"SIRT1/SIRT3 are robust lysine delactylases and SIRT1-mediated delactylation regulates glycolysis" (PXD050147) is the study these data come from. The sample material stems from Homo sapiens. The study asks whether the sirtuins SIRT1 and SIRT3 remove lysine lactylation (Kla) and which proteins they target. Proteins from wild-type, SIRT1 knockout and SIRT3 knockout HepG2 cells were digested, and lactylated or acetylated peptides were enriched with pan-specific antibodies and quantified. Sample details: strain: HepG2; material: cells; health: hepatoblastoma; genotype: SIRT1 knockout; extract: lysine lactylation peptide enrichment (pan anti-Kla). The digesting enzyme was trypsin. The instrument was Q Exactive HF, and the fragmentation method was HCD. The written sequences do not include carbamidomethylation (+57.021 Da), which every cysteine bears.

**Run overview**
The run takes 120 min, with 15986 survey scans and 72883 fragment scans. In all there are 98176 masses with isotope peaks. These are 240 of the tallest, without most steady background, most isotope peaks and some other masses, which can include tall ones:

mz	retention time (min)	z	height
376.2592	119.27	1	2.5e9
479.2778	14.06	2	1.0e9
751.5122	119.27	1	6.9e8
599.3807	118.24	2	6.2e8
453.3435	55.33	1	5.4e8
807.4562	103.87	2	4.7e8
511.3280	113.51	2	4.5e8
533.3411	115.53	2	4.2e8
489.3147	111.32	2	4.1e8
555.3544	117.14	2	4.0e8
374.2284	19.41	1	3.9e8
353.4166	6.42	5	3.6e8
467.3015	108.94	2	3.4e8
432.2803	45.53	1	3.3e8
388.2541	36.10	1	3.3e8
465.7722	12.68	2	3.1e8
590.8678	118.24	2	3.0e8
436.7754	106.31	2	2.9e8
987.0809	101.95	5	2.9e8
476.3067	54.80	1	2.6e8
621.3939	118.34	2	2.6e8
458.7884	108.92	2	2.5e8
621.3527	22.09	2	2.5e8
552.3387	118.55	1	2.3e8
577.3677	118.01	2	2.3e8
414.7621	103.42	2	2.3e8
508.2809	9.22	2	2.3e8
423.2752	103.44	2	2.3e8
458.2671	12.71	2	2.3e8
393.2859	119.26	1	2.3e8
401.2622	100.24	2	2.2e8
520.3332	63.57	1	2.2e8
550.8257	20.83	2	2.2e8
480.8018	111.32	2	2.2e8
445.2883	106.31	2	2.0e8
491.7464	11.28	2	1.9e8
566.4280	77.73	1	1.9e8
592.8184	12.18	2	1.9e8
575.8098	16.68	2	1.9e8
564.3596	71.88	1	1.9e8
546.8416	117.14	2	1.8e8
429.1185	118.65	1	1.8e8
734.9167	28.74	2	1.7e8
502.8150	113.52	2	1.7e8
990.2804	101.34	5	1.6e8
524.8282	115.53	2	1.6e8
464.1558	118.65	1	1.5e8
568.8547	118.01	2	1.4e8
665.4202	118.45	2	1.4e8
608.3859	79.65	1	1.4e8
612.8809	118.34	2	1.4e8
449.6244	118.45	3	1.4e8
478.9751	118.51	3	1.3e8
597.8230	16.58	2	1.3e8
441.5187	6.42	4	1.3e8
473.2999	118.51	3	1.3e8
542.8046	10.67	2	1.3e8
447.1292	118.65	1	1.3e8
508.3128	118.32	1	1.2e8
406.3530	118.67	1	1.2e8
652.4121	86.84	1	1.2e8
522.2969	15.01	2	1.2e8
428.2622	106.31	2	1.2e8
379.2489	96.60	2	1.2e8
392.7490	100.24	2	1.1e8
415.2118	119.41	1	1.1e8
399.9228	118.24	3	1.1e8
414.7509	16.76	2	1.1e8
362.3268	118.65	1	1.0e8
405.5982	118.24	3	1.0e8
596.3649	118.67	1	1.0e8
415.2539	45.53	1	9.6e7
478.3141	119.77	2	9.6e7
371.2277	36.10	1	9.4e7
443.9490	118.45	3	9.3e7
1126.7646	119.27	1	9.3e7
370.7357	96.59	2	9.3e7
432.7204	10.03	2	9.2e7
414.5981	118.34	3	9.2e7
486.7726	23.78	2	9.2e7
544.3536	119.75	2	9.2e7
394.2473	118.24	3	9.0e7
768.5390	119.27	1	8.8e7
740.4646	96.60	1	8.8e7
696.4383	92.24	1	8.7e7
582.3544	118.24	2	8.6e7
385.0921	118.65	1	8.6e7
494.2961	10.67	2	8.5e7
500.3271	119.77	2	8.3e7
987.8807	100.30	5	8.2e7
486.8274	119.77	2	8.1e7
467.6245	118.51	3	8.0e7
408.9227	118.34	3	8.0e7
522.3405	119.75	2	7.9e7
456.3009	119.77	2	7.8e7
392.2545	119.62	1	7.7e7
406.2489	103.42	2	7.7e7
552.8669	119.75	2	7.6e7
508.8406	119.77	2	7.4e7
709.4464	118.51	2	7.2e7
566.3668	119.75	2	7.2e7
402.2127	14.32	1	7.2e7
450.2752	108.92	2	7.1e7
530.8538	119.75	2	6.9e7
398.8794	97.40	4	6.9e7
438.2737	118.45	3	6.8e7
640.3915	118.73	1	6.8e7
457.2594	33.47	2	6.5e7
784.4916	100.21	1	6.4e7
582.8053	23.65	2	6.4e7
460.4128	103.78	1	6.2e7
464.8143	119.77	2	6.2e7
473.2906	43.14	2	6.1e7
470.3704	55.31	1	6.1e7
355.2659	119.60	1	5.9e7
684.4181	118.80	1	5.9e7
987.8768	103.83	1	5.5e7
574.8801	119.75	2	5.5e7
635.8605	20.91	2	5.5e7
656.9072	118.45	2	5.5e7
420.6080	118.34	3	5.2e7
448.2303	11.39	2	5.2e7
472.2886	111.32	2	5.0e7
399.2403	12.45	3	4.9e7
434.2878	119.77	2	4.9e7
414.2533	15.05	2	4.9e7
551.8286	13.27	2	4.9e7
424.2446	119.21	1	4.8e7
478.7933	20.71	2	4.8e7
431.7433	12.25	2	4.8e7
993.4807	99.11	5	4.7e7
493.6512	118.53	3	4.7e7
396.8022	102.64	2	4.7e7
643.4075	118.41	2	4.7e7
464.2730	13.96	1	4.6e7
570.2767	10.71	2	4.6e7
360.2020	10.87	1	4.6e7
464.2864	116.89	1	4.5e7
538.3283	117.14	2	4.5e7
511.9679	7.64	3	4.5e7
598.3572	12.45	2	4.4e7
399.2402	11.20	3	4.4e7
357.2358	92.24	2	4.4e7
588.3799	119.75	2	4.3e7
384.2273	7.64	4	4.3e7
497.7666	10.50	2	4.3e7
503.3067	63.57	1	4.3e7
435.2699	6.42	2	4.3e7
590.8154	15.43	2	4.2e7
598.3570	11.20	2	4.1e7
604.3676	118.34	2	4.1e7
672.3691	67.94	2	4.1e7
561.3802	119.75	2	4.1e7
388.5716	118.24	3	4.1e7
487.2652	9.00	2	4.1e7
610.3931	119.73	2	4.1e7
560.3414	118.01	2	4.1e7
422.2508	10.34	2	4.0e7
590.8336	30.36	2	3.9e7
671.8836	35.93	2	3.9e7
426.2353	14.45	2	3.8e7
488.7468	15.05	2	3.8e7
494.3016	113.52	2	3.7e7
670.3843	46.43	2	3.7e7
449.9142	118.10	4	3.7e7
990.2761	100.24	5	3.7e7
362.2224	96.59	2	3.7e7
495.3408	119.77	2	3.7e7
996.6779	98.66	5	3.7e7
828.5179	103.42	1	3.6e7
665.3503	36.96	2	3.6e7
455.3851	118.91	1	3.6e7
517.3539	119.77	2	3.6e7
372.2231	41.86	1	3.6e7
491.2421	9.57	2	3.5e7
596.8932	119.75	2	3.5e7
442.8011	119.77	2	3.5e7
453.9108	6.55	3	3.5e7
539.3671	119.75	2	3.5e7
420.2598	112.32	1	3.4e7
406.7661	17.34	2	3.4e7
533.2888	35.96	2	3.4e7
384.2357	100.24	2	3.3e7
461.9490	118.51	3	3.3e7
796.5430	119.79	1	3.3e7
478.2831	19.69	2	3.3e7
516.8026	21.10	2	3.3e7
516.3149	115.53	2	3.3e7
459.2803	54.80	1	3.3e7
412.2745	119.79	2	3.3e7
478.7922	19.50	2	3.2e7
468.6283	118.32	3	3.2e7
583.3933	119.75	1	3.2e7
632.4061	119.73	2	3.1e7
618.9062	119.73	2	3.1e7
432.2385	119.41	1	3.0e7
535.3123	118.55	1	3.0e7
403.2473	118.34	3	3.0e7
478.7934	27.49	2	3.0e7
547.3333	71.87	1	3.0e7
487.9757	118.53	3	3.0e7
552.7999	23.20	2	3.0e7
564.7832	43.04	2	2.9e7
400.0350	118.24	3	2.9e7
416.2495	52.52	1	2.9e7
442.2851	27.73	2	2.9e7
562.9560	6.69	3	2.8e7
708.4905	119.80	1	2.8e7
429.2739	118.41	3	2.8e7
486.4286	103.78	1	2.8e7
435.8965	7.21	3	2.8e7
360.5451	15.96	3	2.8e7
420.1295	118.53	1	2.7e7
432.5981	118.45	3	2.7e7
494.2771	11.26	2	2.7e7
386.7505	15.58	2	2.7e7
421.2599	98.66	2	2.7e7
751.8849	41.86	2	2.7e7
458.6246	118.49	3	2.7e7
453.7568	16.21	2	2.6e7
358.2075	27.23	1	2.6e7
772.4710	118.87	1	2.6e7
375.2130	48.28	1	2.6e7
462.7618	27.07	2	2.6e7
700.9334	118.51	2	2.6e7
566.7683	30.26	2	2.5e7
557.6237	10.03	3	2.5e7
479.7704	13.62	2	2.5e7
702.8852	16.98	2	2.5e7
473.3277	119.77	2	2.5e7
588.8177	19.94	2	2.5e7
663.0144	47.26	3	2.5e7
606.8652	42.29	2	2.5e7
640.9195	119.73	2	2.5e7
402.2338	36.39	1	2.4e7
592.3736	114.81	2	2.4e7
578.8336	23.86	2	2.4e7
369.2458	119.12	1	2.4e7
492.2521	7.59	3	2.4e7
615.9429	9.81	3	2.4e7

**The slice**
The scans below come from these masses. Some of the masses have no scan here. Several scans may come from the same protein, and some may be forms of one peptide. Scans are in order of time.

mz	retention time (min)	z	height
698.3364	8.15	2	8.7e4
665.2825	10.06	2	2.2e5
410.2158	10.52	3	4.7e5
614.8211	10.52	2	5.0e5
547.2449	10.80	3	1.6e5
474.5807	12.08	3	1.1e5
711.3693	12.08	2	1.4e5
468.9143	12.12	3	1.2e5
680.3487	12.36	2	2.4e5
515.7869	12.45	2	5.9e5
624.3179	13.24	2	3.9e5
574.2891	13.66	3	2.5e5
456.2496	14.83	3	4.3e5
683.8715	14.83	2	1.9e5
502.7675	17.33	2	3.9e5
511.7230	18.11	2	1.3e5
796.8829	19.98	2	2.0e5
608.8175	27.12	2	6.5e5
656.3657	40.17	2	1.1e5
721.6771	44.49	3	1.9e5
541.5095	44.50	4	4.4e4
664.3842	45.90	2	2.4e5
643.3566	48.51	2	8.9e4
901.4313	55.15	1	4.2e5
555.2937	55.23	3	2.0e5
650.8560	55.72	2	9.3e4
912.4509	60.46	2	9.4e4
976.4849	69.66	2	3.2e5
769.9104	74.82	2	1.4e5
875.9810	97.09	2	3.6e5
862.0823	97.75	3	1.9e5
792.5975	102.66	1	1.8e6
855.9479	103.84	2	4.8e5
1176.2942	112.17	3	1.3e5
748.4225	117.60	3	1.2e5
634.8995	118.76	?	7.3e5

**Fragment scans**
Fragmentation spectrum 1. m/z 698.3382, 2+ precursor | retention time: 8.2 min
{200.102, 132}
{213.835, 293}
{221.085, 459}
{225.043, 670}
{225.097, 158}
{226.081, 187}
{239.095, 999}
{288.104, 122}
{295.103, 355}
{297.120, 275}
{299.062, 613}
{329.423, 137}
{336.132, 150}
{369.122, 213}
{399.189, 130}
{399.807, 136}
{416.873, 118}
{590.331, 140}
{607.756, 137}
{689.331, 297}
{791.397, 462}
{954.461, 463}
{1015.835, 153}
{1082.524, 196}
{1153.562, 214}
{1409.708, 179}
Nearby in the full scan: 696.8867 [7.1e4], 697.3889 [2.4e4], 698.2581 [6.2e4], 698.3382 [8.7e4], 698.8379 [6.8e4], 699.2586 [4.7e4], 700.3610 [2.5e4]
Peptide: QNAQYSNSQK(lac)R (prob. 85%)
Labelled peaks: 225.097 b(2)-H2O, 226.081 b(2)-NH3, 297.120 b(3)-NH3, 590.331 y(4), 689.331 parent-H2O++, 791.397 y(6), 954.461 y(7), 1082.524 y(8), 1153.562 y(9)

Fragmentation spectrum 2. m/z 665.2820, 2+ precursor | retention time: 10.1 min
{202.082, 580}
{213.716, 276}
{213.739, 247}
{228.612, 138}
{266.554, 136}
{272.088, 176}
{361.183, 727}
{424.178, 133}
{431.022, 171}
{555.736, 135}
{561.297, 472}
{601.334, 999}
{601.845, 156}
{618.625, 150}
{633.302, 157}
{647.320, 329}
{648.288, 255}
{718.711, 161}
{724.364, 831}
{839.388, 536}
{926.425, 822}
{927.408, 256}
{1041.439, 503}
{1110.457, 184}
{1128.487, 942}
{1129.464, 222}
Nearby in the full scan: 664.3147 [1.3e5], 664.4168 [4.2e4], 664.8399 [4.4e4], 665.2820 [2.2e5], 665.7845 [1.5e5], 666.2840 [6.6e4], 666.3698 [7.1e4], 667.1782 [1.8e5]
Peptide: SNSDSDYK(lac)GER (prob. 90%)
Labelled peaks: 202.082 b(2), 272.088 b(3)-NH3, 361.183 y(3), 555.736 y(9)-H2O++, 561.297 y(4), 724.364 y(5), 839.388 y(6), 926.425 y(7), 1041.439 y(8), 1110.457 y(9)-H2O, 1128.487 y(9)

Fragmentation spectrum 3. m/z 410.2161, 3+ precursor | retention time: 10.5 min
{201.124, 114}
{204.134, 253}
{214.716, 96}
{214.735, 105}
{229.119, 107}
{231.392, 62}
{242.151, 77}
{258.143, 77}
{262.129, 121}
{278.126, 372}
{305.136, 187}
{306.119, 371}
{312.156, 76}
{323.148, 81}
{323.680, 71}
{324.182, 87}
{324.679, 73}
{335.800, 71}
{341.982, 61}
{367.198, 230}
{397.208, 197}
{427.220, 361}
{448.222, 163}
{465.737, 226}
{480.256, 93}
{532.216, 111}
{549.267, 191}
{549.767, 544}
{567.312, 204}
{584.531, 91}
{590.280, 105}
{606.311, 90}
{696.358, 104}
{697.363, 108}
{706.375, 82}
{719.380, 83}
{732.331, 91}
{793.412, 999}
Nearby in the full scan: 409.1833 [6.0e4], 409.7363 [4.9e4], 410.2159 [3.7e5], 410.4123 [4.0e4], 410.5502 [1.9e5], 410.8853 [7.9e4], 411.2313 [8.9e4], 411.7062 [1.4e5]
Peptide: LQGHPEK(lac)YGK (prob. 90%)
Labelled peaks: 204.134 y(2), 242.151 b(2), 258.143 b(5)-H2O++, 323.148 QGH internal, 367.198 y(3), 397.208 y(6)++, 427.220 PEK(lac) internal, 465.737 y(7)++, 549.267 y(9)-H2O++, 549.767 y(9)-NH3++, 567.312 y(4), 590.280 PEK(lac)Y internal, 696.358 y(5), 793.412 y(6)

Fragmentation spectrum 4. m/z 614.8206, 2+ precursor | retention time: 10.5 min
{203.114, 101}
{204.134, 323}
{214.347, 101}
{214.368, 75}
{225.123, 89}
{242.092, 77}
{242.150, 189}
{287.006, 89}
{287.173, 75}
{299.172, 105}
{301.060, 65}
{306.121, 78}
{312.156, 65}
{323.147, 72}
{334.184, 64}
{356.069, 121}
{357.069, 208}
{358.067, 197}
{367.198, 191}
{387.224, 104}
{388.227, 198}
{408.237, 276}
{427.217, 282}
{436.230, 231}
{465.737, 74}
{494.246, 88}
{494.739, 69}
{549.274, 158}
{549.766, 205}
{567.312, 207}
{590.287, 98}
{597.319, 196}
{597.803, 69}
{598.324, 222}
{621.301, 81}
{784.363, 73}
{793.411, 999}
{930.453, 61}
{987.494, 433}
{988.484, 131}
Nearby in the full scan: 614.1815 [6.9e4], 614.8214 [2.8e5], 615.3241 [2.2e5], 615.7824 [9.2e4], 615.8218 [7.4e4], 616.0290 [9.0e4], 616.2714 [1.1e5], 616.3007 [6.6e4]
Same neutral mass as scan 3, at another charge and at about the same time. Shared peaks include scan 3's b(2), y(2), y(3), y(4), y(6) and y(7)++.
Peptide: LQGHPEK(lac)YGK (prob. 90%)
Labelled peaks: 204.134 y(2), 225.123 b(2)-NH3, 242.150 b(2), 299.172 b(3), 323.147 QGH internal, 367.198 y(3), 408.237 a(4), 427.217 PEK(lac) internal, 436.230 b(4), 465.737 y(7)++, 494.246 y(8)++, 549.274 y(9)-H2O++, 549.766 y(9)-NH3++, 567.312 y(4), 793.411 y(6), 987.494 y(8)

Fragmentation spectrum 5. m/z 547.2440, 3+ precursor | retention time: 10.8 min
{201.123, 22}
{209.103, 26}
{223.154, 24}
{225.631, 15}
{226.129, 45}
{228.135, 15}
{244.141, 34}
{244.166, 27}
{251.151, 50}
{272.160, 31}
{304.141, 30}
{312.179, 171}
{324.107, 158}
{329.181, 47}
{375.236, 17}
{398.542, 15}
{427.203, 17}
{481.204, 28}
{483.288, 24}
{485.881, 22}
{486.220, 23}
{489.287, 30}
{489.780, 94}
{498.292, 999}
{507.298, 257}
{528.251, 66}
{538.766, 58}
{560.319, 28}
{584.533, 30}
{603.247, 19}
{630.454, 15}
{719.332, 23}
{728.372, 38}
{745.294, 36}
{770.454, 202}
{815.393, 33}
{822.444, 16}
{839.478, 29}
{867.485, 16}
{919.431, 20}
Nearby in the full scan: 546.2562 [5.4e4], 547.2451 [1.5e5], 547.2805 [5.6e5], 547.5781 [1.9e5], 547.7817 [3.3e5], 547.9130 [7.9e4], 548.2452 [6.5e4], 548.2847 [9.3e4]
Peptide: SPHLDDCSK(lac)TDHR (prob. 40%)
Labelled peaks: 304.141 b(3)-H2O, 312.179 y(2), 427.203 y(3), 485.881 y(11)+++, 486.220 y(11)+++ M+1, 528.251 y(4), 603.247 y(9)++, 728.372 y(5), 815.393 y(6)

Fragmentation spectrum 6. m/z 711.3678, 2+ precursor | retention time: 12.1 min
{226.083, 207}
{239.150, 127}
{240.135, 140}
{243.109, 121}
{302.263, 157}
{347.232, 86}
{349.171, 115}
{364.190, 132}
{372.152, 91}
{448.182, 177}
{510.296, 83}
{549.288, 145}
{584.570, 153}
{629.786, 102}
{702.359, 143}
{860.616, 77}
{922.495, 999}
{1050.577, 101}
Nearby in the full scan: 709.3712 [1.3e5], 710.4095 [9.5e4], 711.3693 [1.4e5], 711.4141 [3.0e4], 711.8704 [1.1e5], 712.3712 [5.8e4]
Peptide: ENQKPIYK(lac)SDK (prob. 40%)
Labelled peaks: 226.083 b(2)-H2O, 243.109 NQ internal, 349.171 y(3), 364.190 YK(lac) internal, 372.152 b(3), 549.288 y(4), 702.359 parent-H2O++, 922.495 y(7), 1050.577 y(8)

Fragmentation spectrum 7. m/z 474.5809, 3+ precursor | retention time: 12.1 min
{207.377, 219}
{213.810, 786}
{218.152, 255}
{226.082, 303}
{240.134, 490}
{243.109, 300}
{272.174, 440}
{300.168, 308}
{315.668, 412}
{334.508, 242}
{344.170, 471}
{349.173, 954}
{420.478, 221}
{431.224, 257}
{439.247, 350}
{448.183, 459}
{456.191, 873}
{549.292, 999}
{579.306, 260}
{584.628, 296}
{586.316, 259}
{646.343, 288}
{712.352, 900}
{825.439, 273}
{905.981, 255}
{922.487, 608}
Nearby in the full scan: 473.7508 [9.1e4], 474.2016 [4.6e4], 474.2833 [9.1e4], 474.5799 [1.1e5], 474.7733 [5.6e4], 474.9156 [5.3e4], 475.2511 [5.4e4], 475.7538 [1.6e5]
Peptide: ENQKPIYK(lac)SDK (prob. 90%)
Labelled peaks: 226.082 b(2)-H2O, 349.173 y(3), 549.292 y(4), 712.352 y(5), 825.439 y(6), 922.487 y(7)

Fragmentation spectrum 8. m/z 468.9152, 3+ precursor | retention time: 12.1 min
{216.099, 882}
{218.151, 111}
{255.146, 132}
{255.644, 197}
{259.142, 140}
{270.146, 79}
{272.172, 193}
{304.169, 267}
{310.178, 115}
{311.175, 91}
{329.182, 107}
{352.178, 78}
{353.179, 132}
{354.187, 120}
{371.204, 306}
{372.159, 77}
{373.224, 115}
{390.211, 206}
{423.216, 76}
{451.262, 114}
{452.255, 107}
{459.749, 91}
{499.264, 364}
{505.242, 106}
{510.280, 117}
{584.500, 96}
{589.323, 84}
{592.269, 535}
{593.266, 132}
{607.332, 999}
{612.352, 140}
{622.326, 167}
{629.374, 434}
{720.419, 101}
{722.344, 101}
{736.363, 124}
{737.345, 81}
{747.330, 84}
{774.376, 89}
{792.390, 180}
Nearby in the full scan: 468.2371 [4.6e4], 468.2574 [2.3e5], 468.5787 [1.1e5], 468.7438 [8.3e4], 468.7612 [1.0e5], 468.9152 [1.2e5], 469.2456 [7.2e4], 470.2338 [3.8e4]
Peptide: RVDQLK(lac)SDQSR as its M+1 isotope (prob. 90%)
Labelled peaks: 371.204 b(3), 390.211 y(3), 499.264 b(4), 505.242 y(4), 592.269 y(5), 612.352 b(5), 774.376 y(6)-H2O, 792.390 y(6)

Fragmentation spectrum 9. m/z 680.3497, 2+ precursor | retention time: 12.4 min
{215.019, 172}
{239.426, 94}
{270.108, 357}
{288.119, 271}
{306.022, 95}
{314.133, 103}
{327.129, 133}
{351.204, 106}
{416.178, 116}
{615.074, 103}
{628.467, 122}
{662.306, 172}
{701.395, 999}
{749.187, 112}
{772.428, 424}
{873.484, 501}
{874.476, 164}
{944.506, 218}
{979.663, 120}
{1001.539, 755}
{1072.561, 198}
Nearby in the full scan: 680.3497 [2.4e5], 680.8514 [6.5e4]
Peptide: ASEAGATAPK(lac)ASAR (prob. 40%)
Labelled peaks: 270.108 b(3)-H2O, 288.119 b(3), 416.178 b(5), 701.395 y(6), 772.428 y(7), 873.484 y(8), 944.506 y(9), 1001.539 y(10), 1072.561 y(11)

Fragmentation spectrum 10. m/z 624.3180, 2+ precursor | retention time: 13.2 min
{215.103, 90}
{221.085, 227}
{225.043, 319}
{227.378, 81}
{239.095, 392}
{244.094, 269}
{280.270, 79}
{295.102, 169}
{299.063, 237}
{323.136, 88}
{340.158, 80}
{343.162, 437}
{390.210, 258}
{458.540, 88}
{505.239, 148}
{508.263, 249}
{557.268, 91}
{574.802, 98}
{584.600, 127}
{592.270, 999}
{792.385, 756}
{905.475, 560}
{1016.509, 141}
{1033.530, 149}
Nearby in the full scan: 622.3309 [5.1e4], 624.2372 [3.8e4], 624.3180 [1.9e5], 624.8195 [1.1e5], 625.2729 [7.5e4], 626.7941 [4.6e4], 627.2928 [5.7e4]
Peptide: VDQLK(lac)SDQSR (prob. 75%)
Labelled peaks: 215.103 b(2), 244.094 DQ internal, 343.162 b(3), 390.210 y(3), 505.239 y(4), 508.263 y(8)-H2O++, 592.270 y(5), 792.385 y(6), 905.475 y(7), 1016.509 y(8)-NH3, 1033.530 y(8)

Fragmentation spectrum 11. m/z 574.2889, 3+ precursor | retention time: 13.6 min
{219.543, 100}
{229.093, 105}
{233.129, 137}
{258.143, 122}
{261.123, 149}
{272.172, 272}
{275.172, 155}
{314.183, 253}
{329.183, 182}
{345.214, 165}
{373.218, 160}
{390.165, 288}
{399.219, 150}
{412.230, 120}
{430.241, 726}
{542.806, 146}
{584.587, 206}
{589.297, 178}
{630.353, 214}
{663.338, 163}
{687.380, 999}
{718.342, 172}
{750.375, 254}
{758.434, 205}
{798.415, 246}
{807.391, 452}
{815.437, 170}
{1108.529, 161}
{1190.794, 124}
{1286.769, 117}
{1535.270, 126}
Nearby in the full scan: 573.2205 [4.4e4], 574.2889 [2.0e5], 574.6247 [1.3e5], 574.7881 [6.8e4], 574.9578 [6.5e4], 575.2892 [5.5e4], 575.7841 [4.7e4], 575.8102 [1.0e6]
Peptide: KAEPYETSQGK(lac)GTPR (prob. 90%)
Labelled peaks: 233.129 PY-CO internal, 258.143 GK(lac) internal, 261.123 PY internal, 272.172 y(2), 329.183 b(3), 373.218 y(3), 390.165 EPY internal, 399.219 y(7)-H2O++, 412.230 y(4)-H2O, 430.241 y(4), 589.297 b(5), 630.353 y(5), 687.380 y(6), 718.342 b(6), 798.415 y(7)-NH3, 815.437 y(7)

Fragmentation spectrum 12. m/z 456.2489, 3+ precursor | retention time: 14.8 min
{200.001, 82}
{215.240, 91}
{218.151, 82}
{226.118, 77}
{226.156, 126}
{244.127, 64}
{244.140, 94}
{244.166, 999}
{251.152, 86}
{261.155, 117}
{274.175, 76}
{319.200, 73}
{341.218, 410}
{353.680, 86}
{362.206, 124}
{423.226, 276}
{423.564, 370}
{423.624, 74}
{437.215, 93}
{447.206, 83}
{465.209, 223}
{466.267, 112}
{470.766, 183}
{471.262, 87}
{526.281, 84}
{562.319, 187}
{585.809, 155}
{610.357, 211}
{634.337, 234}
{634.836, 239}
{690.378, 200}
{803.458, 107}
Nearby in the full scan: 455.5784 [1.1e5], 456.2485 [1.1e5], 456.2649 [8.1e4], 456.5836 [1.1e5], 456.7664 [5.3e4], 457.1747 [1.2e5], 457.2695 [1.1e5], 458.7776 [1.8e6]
Peptide: VPTEHLQK(lac)TNK (prob. 90%)
Labelled peaks: 244.127 y(2)-NH3, 261.155 y(2), 362.206 y(3), 423.226 y(10)+++, 423.564 y(10)+++ M+1, 465.209 PTEH internal, 470.766 y(7)++, 526.281 y(8)-H2O++, 562.319 y(4), 585.809 y(9)++, 634.337 y(10)++, 634.836 y(10)++ M+1, 690.378 y(5), 803.458 y(6)

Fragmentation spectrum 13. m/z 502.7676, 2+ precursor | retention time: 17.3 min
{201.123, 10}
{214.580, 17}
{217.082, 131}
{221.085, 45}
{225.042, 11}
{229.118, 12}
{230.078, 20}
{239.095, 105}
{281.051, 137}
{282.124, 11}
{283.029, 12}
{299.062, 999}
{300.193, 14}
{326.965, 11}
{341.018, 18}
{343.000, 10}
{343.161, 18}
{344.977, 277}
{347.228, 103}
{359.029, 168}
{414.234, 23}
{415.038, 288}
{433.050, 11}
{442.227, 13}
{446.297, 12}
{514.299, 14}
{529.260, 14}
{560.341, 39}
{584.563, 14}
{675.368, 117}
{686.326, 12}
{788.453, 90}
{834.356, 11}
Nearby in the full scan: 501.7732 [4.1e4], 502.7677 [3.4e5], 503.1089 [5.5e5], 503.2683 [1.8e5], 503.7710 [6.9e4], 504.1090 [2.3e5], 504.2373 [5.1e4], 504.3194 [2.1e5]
Peptide: SEIDNVK(lac)K (prob. 80%); or SEIDNVKK(lac) (prob. 5%)
Same sequence; the site is what is uncertain.
Labelled peaks (top candidate): 217.082 b(2), 347.228 y(2), 446.297 y(3), 560.341 y(4), 675.368 y(5), 788.453 y(6)

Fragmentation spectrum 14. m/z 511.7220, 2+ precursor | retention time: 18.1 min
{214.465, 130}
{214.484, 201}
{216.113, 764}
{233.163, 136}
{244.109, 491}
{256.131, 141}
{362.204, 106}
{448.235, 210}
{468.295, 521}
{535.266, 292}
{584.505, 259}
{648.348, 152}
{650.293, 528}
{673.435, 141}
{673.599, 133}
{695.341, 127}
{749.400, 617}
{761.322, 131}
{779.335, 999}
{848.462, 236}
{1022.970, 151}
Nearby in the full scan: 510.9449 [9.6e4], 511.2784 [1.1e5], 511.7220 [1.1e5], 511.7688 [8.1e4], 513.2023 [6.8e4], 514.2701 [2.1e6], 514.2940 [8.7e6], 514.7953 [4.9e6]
Peptide: GWEDCK(lac)R (prob. 90%)
Labelled peaks: 216.113 a(2), 244.109 b(2), 535.266 y(3), 650.293 y(4), 761.322 y(5)-H2O, 779.335 y(5)

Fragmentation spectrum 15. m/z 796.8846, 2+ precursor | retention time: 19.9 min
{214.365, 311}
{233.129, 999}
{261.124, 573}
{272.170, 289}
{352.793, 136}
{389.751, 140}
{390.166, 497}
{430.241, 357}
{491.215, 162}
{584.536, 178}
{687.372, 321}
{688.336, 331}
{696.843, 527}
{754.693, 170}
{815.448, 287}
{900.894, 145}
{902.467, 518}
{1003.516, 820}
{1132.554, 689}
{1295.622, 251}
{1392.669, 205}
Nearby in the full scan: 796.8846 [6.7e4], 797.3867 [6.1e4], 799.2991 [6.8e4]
Compared with scan 11, the neutral mass is about 128.09 Da lighter. The peaks in common include scan 11's y(2), y(4), y(6) and y(7).
Peptide: AEPYETSQGK(lac)GTPR (prob. 90%)
Labelled peaks: 233.129 PY-CO internal, 261.124 PY internal, 272.170 y(2), 390.166 EPY internal, 430.241 y(4), 491.215 PYET internal, 687.372 y(6), 688.336 y(12)-NH3++, 696.843 y(12)++, 815.448 y(7), 902.467 y(8), 1003.516 y(9), 1132.554 y(10), 1295.622 y(11), 1392.669 y(12)

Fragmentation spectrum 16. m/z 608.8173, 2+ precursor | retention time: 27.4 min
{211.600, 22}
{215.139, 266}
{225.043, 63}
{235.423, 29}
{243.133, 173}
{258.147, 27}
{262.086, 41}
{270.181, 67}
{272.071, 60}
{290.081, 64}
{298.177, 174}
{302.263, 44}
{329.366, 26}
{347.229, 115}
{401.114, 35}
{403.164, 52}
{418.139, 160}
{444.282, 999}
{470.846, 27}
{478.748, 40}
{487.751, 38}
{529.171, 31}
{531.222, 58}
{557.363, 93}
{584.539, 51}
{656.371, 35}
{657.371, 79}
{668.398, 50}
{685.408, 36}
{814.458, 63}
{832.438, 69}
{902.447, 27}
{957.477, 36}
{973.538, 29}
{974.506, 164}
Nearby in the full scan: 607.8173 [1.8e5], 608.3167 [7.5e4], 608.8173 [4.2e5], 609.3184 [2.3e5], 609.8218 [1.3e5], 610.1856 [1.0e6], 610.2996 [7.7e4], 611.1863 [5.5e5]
Peptide: LECEQIPK(lac)K (prob. 85%)
Labelled peaks: 215.139 a(2), 243.133 b(2), 262.086 EC-CO internal, 270.181 PK(lac)-CO internal, 272.071 EC-H2O internal, 290.081 EC internal, 298.177 PK(lac) internal, 347.229 y(2), 403.164 b(3), 418.139 CEQ internal, 444.282 y(3), 478.748 y(7)-H2O++, 487.751 y(7)++, 531.222 CEQI internal, 557.363 y(4), 668.398 y(5)-NH3, 814.458 y(6), 957.477 y(7)-NH3, 974.506 y(7)

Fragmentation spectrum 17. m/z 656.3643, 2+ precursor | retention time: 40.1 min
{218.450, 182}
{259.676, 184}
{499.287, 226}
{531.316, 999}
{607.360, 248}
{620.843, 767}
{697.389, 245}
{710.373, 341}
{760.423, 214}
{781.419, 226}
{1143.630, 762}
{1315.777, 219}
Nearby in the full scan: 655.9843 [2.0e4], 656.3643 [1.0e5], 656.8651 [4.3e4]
Peptide: no confident match

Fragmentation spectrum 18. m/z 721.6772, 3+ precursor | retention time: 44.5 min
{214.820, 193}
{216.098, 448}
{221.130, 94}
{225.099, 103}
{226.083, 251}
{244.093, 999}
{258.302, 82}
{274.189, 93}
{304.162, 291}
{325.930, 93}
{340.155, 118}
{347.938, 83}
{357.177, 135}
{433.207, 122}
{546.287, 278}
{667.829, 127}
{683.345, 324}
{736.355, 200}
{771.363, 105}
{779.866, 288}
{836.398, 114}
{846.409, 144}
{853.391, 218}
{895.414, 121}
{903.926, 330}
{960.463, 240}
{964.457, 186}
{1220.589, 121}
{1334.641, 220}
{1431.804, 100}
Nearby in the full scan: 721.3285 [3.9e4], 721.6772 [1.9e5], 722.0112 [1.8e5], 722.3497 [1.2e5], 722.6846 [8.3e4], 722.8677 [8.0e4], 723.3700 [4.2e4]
Peptide: NEITFSHNSSK(lac)YHLEER (prob. 85%)
Labelled peaks: 216.098 a(2), 225.099 SH internal, 226.083 b(2)-H2O, 244.093 b(2), 304.162 y(2), 340.155 b(3)-NH3, 357.177 b(3), 433.207 y(3), 546.287 y(4), 667.829 y(10)++, 683.345 y(5), 736.355 y(11)++, 771.363 y(12)-NH3++, 779.866 y(12)++, 846.409 y(6), 853.391 y(13)++, 895.414 y(14)-NH3++, 903.926 y(14)++, 960.463 y(15)++, 1220.589 y(9), 1334.641 y(10)

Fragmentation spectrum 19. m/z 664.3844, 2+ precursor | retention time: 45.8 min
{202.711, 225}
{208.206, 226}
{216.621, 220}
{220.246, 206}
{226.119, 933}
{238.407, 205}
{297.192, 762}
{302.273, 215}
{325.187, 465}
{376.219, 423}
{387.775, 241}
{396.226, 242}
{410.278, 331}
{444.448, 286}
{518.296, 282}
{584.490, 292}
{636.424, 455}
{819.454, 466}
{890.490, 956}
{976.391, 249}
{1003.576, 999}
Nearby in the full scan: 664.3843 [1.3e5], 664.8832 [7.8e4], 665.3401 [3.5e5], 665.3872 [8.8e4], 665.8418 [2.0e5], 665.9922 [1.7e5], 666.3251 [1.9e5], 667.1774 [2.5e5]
Peptide: GPAVLATK(lac)AAAGTK (prob. 40%)
Labelled peaks: 226.119 b(3), 297.192 a(4), 325.187 b(4), 376.219 y(4), 518.296 y(6), 819.454 y(8), 890.490 y(9), 1003.576 y(10)

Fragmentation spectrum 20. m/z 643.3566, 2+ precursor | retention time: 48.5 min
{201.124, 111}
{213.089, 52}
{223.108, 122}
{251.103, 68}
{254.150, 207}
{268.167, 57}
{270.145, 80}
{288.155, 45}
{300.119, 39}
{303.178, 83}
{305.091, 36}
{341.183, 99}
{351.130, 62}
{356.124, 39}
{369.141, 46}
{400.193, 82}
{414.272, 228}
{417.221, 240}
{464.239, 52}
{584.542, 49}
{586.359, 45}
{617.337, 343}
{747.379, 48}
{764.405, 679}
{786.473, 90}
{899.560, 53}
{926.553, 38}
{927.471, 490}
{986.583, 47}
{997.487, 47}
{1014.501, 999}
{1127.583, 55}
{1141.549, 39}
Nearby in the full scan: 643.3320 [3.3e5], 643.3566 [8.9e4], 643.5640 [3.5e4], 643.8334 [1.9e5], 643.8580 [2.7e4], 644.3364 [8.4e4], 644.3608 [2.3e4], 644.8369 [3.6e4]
Peptide: DPSSLK(lac)ATPGIK (prob. 40%)
Labelled peaks: 213.089 b(2), 300.119 b(3), 369.141 b(4)-H2O, 414.272 y(4), 586.359 y(6), 786.473 y(7), 899.560 y(8), 986.583 y(9)

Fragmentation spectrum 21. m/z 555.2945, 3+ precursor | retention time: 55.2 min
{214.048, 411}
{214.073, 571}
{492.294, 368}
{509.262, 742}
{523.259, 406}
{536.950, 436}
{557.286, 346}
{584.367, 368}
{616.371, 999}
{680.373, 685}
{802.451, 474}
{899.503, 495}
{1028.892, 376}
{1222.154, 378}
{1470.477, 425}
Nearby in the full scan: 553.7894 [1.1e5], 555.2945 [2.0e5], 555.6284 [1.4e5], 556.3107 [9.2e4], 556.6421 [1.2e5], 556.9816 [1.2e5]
Peptide: SHGLQNQPWQK(lac)LR (prob. 40%)
Labelled peaks: 523.259 b(5), 616.371 y(4), 802.451 y(5), 899.503 y(6)

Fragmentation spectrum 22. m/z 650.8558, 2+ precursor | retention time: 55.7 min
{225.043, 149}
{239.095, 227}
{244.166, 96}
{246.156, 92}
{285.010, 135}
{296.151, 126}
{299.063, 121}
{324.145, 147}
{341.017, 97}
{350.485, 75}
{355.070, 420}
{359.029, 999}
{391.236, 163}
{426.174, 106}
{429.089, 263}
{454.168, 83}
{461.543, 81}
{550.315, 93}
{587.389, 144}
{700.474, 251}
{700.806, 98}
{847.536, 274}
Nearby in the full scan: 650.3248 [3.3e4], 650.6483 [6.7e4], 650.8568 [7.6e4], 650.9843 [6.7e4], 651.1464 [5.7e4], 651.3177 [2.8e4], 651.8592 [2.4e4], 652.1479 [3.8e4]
Peptide: SNDHFIVK(lac)IR (prob. 40%)
Labelled peaks: 426.174 a(4), 454.168 b(4), 550.315 y(8)++, 587.389 y(4), 700.474 y(5), 847.536 y(6)

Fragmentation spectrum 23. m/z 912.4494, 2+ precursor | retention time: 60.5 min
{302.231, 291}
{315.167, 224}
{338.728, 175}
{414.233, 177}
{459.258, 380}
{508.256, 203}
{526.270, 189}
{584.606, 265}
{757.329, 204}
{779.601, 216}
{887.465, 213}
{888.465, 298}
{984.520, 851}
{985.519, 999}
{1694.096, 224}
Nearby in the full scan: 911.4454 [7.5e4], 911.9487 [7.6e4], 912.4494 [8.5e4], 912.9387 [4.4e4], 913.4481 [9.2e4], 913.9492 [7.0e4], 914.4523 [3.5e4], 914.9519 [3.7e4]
Peptide: NVK(lac)NM(ox)YPPPSFPTNK as its M+2 isotope (prob. 40%)
Labelled peaks: 414.233 b(3), 459.258 y(4), 887.465 y(8), 888.465 y(8) M+1, 984.520 y(9), 985.519 y(9) M+1

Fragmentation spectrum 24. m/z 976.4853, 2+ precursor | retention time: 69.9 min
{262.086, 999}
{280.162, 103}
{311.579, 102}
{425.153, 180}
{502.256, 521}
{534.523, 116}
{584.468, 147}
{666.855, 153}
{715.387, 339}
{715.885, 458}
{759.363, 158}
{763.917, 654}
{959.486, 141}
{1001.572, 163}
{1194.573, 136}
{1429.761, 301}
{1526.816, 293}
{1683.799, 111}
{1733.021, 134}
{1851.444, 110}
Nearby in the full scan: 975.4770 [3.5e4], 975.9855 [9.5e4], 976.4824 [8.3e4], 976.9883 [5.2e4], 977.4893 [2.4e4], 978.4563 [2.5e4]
Peptide: NM(ox)YPPPSFPTNK(lac)AATVK as its M+1 isotope (prob. 30%); or NM(ox)YPPPSFPTNKAATVK(lac) as its M+1 isotope (prob. 10%)
Same sequence; the site is what is uncertain.
Labelled peaks (top candidate): 262.086 b(2), 425.153 b(3), 666.855 y(12)++, 715.387 y(13)++, 715.885 y(13)++ M+1, 763.917 y(14)++, 1001.572 y(9), 1429.761 y(13), 1526.816 y(14)

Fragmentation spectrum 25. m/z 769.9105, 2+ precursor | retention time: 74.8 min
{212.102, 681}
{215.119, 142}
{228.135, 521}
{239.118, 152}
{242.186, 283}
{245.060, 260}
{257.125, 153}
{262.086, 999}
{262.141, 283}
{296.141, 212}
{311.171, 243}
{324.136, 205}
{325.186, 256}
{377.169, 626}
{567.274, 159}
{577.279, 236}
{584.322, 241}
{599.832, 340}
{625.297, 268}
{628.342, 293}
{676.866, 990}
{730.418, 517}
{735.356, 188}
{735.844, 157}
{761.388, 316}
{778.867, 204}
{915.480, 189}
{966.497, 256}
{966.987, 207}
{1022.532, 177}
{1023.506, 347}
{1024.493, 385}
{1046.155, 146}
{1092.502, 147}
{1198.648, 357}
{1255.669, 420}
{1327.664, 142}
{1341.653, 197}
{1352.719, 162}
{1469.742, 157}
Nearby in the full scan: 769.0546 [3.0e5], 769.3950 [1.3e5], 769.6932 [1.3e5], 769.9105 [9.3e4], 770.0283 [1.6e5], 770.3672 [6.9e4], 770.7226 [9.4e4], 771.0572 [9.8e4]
Peptide: WPGPGNK(lac)GSNALLR (prob. 30%)
Labelled peaks: 212.102 GPG internal, 599.832 y(11)++, 628.342 y(12)++, 676.866 y(13)++, 730.418 y(7), 761.388 parent-NH3++, 1198.648 y(11), 1255.669 y(12), 1352.719 y(13)

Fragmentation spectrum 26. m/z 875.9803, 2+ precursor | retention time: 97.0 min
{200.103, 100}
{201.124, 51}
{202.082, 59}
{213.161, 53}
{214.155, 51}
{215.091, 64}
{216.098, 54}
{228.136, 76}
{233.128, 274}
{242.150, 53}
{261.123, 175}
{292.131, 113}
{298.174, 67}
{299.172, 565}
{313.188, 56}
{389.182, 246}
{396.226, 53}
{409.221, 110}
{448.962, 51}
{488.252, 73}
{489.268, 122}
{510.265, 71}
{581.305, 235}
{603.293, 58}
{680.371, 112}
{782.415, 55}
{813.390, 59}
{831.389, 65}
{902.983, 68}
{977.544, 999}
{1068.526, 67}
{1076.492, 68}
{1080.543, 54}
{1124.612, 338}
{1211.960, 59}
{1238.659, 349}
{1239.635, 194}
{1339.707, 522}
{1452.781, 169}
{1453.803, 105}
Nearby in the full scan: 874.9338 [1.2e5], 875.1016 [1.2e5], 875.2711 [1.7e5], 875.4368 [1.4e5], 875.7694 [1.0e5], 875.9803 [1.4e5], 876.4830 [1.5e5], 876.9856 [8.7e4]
Peptide: VAQLTNFPK(lac)VATSFR (prob. 75%)
Labelled peaks: 200.103 AQ internal, 214.155 QL-CO internal, 216.098 TN internal, 242.150 QL internal, 298.174 PK(lac) internal, 299.172 b(3), 313.188 AQL internal, 409.221 y(3), 489.268 y(8)++, 510.265 y(4), 581.305 y(5), 680.371 y(6), 782.415 y(13)-NH3++, 977.544 y(8), 1124.612 y(9), 1238.659 y(10), 1339.707 y(11), 1452.781 y(12)

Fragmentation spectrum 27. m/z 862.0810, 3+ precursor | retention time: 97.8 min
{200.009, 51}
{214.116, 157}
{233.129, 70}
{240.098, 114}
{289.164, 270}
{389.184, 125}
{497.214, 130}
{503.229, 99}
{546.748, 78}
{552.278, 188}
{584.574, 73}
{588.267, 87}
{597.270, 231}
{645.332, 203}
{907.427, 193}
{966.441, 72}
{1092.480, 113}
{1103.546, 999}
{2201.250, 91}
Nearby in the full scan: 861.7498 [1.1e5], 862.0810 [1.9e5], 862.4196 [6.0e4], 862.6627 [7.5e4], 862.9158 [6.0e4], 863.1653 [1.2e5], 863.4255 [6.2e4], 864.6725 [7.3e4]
Peptide: TSGPESSM(ox)K(lac)VTSSIPVFDLQDGGR as its M+1 isotope (prob. 40%)
Labelled peaks: 289.164 y(3), 497.214 b(9)++, 546.748 b(10)++, 552.278 y(10)++, 588.267 b(11)-H2O++, 597.270 b(11)++, 645.332 y(6), 907.427 y(8), 1092.480 b(10), 1103.546 y(10)

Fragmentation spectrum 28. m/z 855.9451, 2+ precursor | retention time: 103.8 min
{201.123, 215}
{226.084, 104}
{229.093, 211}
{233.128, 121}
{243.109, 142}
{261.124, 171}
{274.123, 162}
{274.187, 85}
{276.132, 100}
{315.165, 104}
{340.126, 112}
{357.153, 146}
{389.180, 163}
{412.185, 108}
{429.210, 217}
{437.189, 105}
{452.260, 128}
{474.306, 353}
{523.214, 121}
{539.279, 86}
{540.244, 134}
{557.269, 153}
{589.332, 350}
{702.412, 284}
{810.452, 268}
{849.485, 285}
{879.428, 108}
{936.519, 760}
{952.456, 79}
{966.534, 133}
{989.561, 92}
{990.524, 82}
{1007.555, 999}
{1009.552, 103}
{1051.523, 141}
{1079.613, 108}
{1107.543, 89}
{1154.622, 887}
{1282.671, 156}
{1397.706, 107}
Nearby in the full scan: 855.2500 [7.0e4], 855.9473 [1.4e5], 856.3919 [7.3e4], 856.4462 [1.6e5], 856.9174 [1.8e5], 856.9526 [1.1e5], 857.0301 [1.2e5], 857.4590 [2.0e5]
Peptide: SLNNQFASFIDK(lac)VR (prob. 75%)
Labelled peaks: 201.123 b(2), 229.093 NN internal, 243.109 NQ internal, 274.187 y(2), 276.132 QF internal, 315.165 b(3), 357.153 NNQ internal, 412.185 b(4)-NH3, 429.210 b(4), 474.306 y(3), 540.244 b(5)-NH3, 557.269 b(5), 589.332 y(4), 702.412 y(5), 849.485 y(6), 936.519 y(7), 990.524 y(8)-NH3, 1007.555 y(8), 1154.622 y(9), 1282.671 y(10)

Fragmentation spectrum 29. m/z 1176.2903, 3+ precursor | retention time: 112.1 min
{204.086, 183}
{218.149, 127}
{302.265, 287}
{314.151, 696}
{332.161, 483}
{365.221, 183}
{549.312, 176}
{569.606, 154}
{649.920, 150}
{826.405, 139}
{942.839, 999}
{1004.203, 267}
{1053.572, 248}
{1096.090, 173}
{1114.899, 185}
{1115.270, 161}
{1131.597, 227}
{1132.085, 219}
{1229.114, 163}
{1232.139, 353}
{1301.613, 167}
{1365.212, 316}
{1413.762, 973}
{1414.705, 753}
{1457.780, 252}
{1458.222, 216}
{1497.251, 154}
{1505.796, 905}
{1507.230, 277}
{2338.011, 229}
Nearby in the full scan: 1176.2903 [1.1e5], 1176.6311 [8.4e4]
Peptide: LAPSFPSPPAVSIASFVTVK(lac)RPGVTGENSNEVAK as its M+1 isotope (prob. 35%)
Labelled peaks: 218.149 y(2), 314.151 PSF-H2O internal, 332.161 PSF internal, 365.221 PPAV internal, 1096.090 y(20)++, 1131.597 y(21)++, 1301.613 y(13), 1365.212 y(26)++, 1413.762 y(27)++, 1505.796 y(29)++

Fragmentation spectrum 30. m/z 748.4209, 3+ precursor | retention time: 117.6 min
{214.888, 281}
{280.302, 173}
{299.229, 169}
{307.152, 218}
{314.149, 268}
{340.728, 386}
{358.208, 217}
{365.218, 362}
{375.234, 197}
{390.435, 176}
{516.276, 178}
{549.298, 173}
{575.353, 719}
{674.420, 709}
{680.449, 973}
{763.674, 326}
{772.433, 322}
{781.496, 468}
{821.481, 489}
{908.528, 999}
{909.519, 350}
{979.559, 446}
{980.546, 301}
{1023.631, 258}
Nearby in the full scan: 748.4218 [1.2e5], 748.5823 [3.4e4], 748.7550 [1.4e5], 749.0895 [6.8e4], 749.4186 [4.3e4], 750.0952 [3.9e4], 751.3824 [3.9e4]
Peptide: LAPSFPSPPAVSIASFVTVK(lac)R (prob. 40%)
Labelled peaks: 358.208 y(2)-NH3, 365.218 PPAV internal, 375.234 y(2), 516.276 b(5), 549.298 PSPPAV internal, 575.353 y(4), 674.420 y(5), 772.433 y(14)++, 821.481 y(6), 908.528 y(7), 979.559 y(8)

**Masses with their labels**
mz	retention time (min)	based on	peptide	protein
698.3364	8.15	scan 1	QNAQYSNSQK(lac)R	CASP8AP2
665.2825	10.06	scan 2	SNSDSDYK(lac)GER	CASP8AP2
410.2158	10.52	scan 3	LQGHPEK(lac)YGK	CASP8AP2
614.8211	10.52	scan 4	LQGHPEK(lac)YGK	CASP8AP2
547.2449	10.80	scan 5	SPHLDDCSK(lac)TDHR (only a guess)	CASP8AP2, if the peptide is right
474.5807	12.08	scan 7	ENQKPIYK(lac)SDK	CASP8AP2
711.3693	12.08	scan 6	ENQKPIYK(lac)SDK (only a guess)	CASP8AP2, if the peptide is right
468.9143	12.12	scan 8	RVDQLK(lac)SDQSR as its M+1 isotope	KRT1 (or a close relative), a contaminant
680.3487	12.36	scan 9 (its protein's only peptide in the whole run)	ASEAGATAPK(lac)ASAR (only a guess)	CGAS, if the peptide is right (rests on one peptide)
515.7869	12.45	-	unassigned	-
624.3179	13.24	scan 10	VDQLK(lac)SDQSR (uncertain)	KRT1 (or a close relative), a contaminant, if the peptide is right
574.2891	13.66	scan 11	KAEPYETSQGK(lac)GTPR	TLK2
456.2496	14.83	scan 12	VPTEHLQK(lac)TNK	CASP8AP2
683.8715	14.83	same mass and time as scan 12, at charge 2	VPTEHLQK(lac)TNK	CASP8AP2
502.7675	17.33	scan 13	SEIDNVK(lac)K (site uncertain)	KRT1 (or a close relative), a contaminant
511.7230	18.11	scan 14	GWEDCK(lac)R	CASP8AP2 (or a close relative)
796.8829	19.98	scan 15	AEPYETSQGK(lac)GTPR	TLK2
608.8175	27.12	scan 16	LECEQIPK(lac)K	ZC3H8
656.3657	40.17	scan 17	unassigned	-
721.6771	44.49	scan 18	NEITFSHNSSK(lac)YHLEER	CASP8AP2
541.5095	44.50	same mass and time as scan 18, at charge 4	NEITFSHNSSK(lac)YHLEER	CASP8AP2
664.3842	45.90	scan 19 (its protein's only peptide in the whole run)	GPAVLATK(lac)AAAGTK (only a guess)	MYO6, if the peptide is right (rests on one peptide)
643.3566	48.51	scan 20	DPSSLK(lac)ATPGIK (only a guess)	CASP8AP2, if the peptide is right
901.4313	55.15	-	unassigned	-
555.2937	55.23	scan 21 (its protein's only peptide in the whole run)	SHGLQNQPWQK(lac)LR (only a guess)	NFX1, if the peptide is right (rests on one peptide)
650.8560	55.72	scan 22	SNDHFIVK(lac)IR (only a guess)	CASP8AP2, if the peptide is right
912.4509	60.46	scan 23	NVK(lac)NM(ox)YPPPSFPTNK as its M+2 isotope (only a guess)	POGZ, if the peptide is right
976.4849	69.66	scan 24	NM(ox)YPPPSFPTNK(lac)AATVK as its M+1 isotope (only a guess)	POGZ, if the peptide is right
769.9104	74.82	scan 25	WPGPGNK(lac)GSNALLR (only a guess)	ZC3H8, if the peptide is right
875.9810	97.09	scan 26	VAQLTNFPK(lac)VATSFR (uncertain)	POGZ, if the peptide is right
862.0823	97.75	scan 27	TSGPESSM(ox)K(lac)VTSSIPVFDLQDGGR as its M+1 isotope (only a guess)	POGZ, if the peptide is right
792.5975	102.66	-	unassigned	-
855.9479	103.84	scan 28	SLNNQFASFIDK(lac)VR (uncertain)	KRT1 (or a close relative), a contaminant, if the peptide is right
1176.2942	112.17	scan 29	LAPSFPSPPAVSIASFVTVK(lac)RPGVTGENSNEVAK as its M+1 isotope (only a guess)	POGZ, if the peptide is right
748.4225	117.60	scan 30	LAPSFPSPPAVSIASFVTVK(lac)R (only a guess)	POGZ, if the peptide is right
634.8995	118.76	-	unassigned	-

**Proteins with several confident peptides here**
- Scans 1, 2, 3, 4, 7, 12, 14 and 18: 7 peptides of CASP8-associated protein 2 (CASP8AP2, Q9UKL3). These scans cover residues 284-293, 307-317, 395-411, 413-419, 492-502, 908-918 and 1172-1182 of its 1982 residues. 1 of the peptides could also come from a close relative. Scans 5, 6, 20 and 22 may belong here too.
- Scans 8 and 13: 2 peptides of Keratin, type II cytoskeletal 1 (KRT1, P04264), a common contaminant. These scans cover residues 241-251 and 410-417 of its 644 residues. Scans 10 and 28 may belong here too.
- Scans 11 and 15: 2 peptides of Serine/threonine-protein kinase tousled-like 2 (TLK2, Q86UE8). These scans cover residues 66-80 of its 772 residues.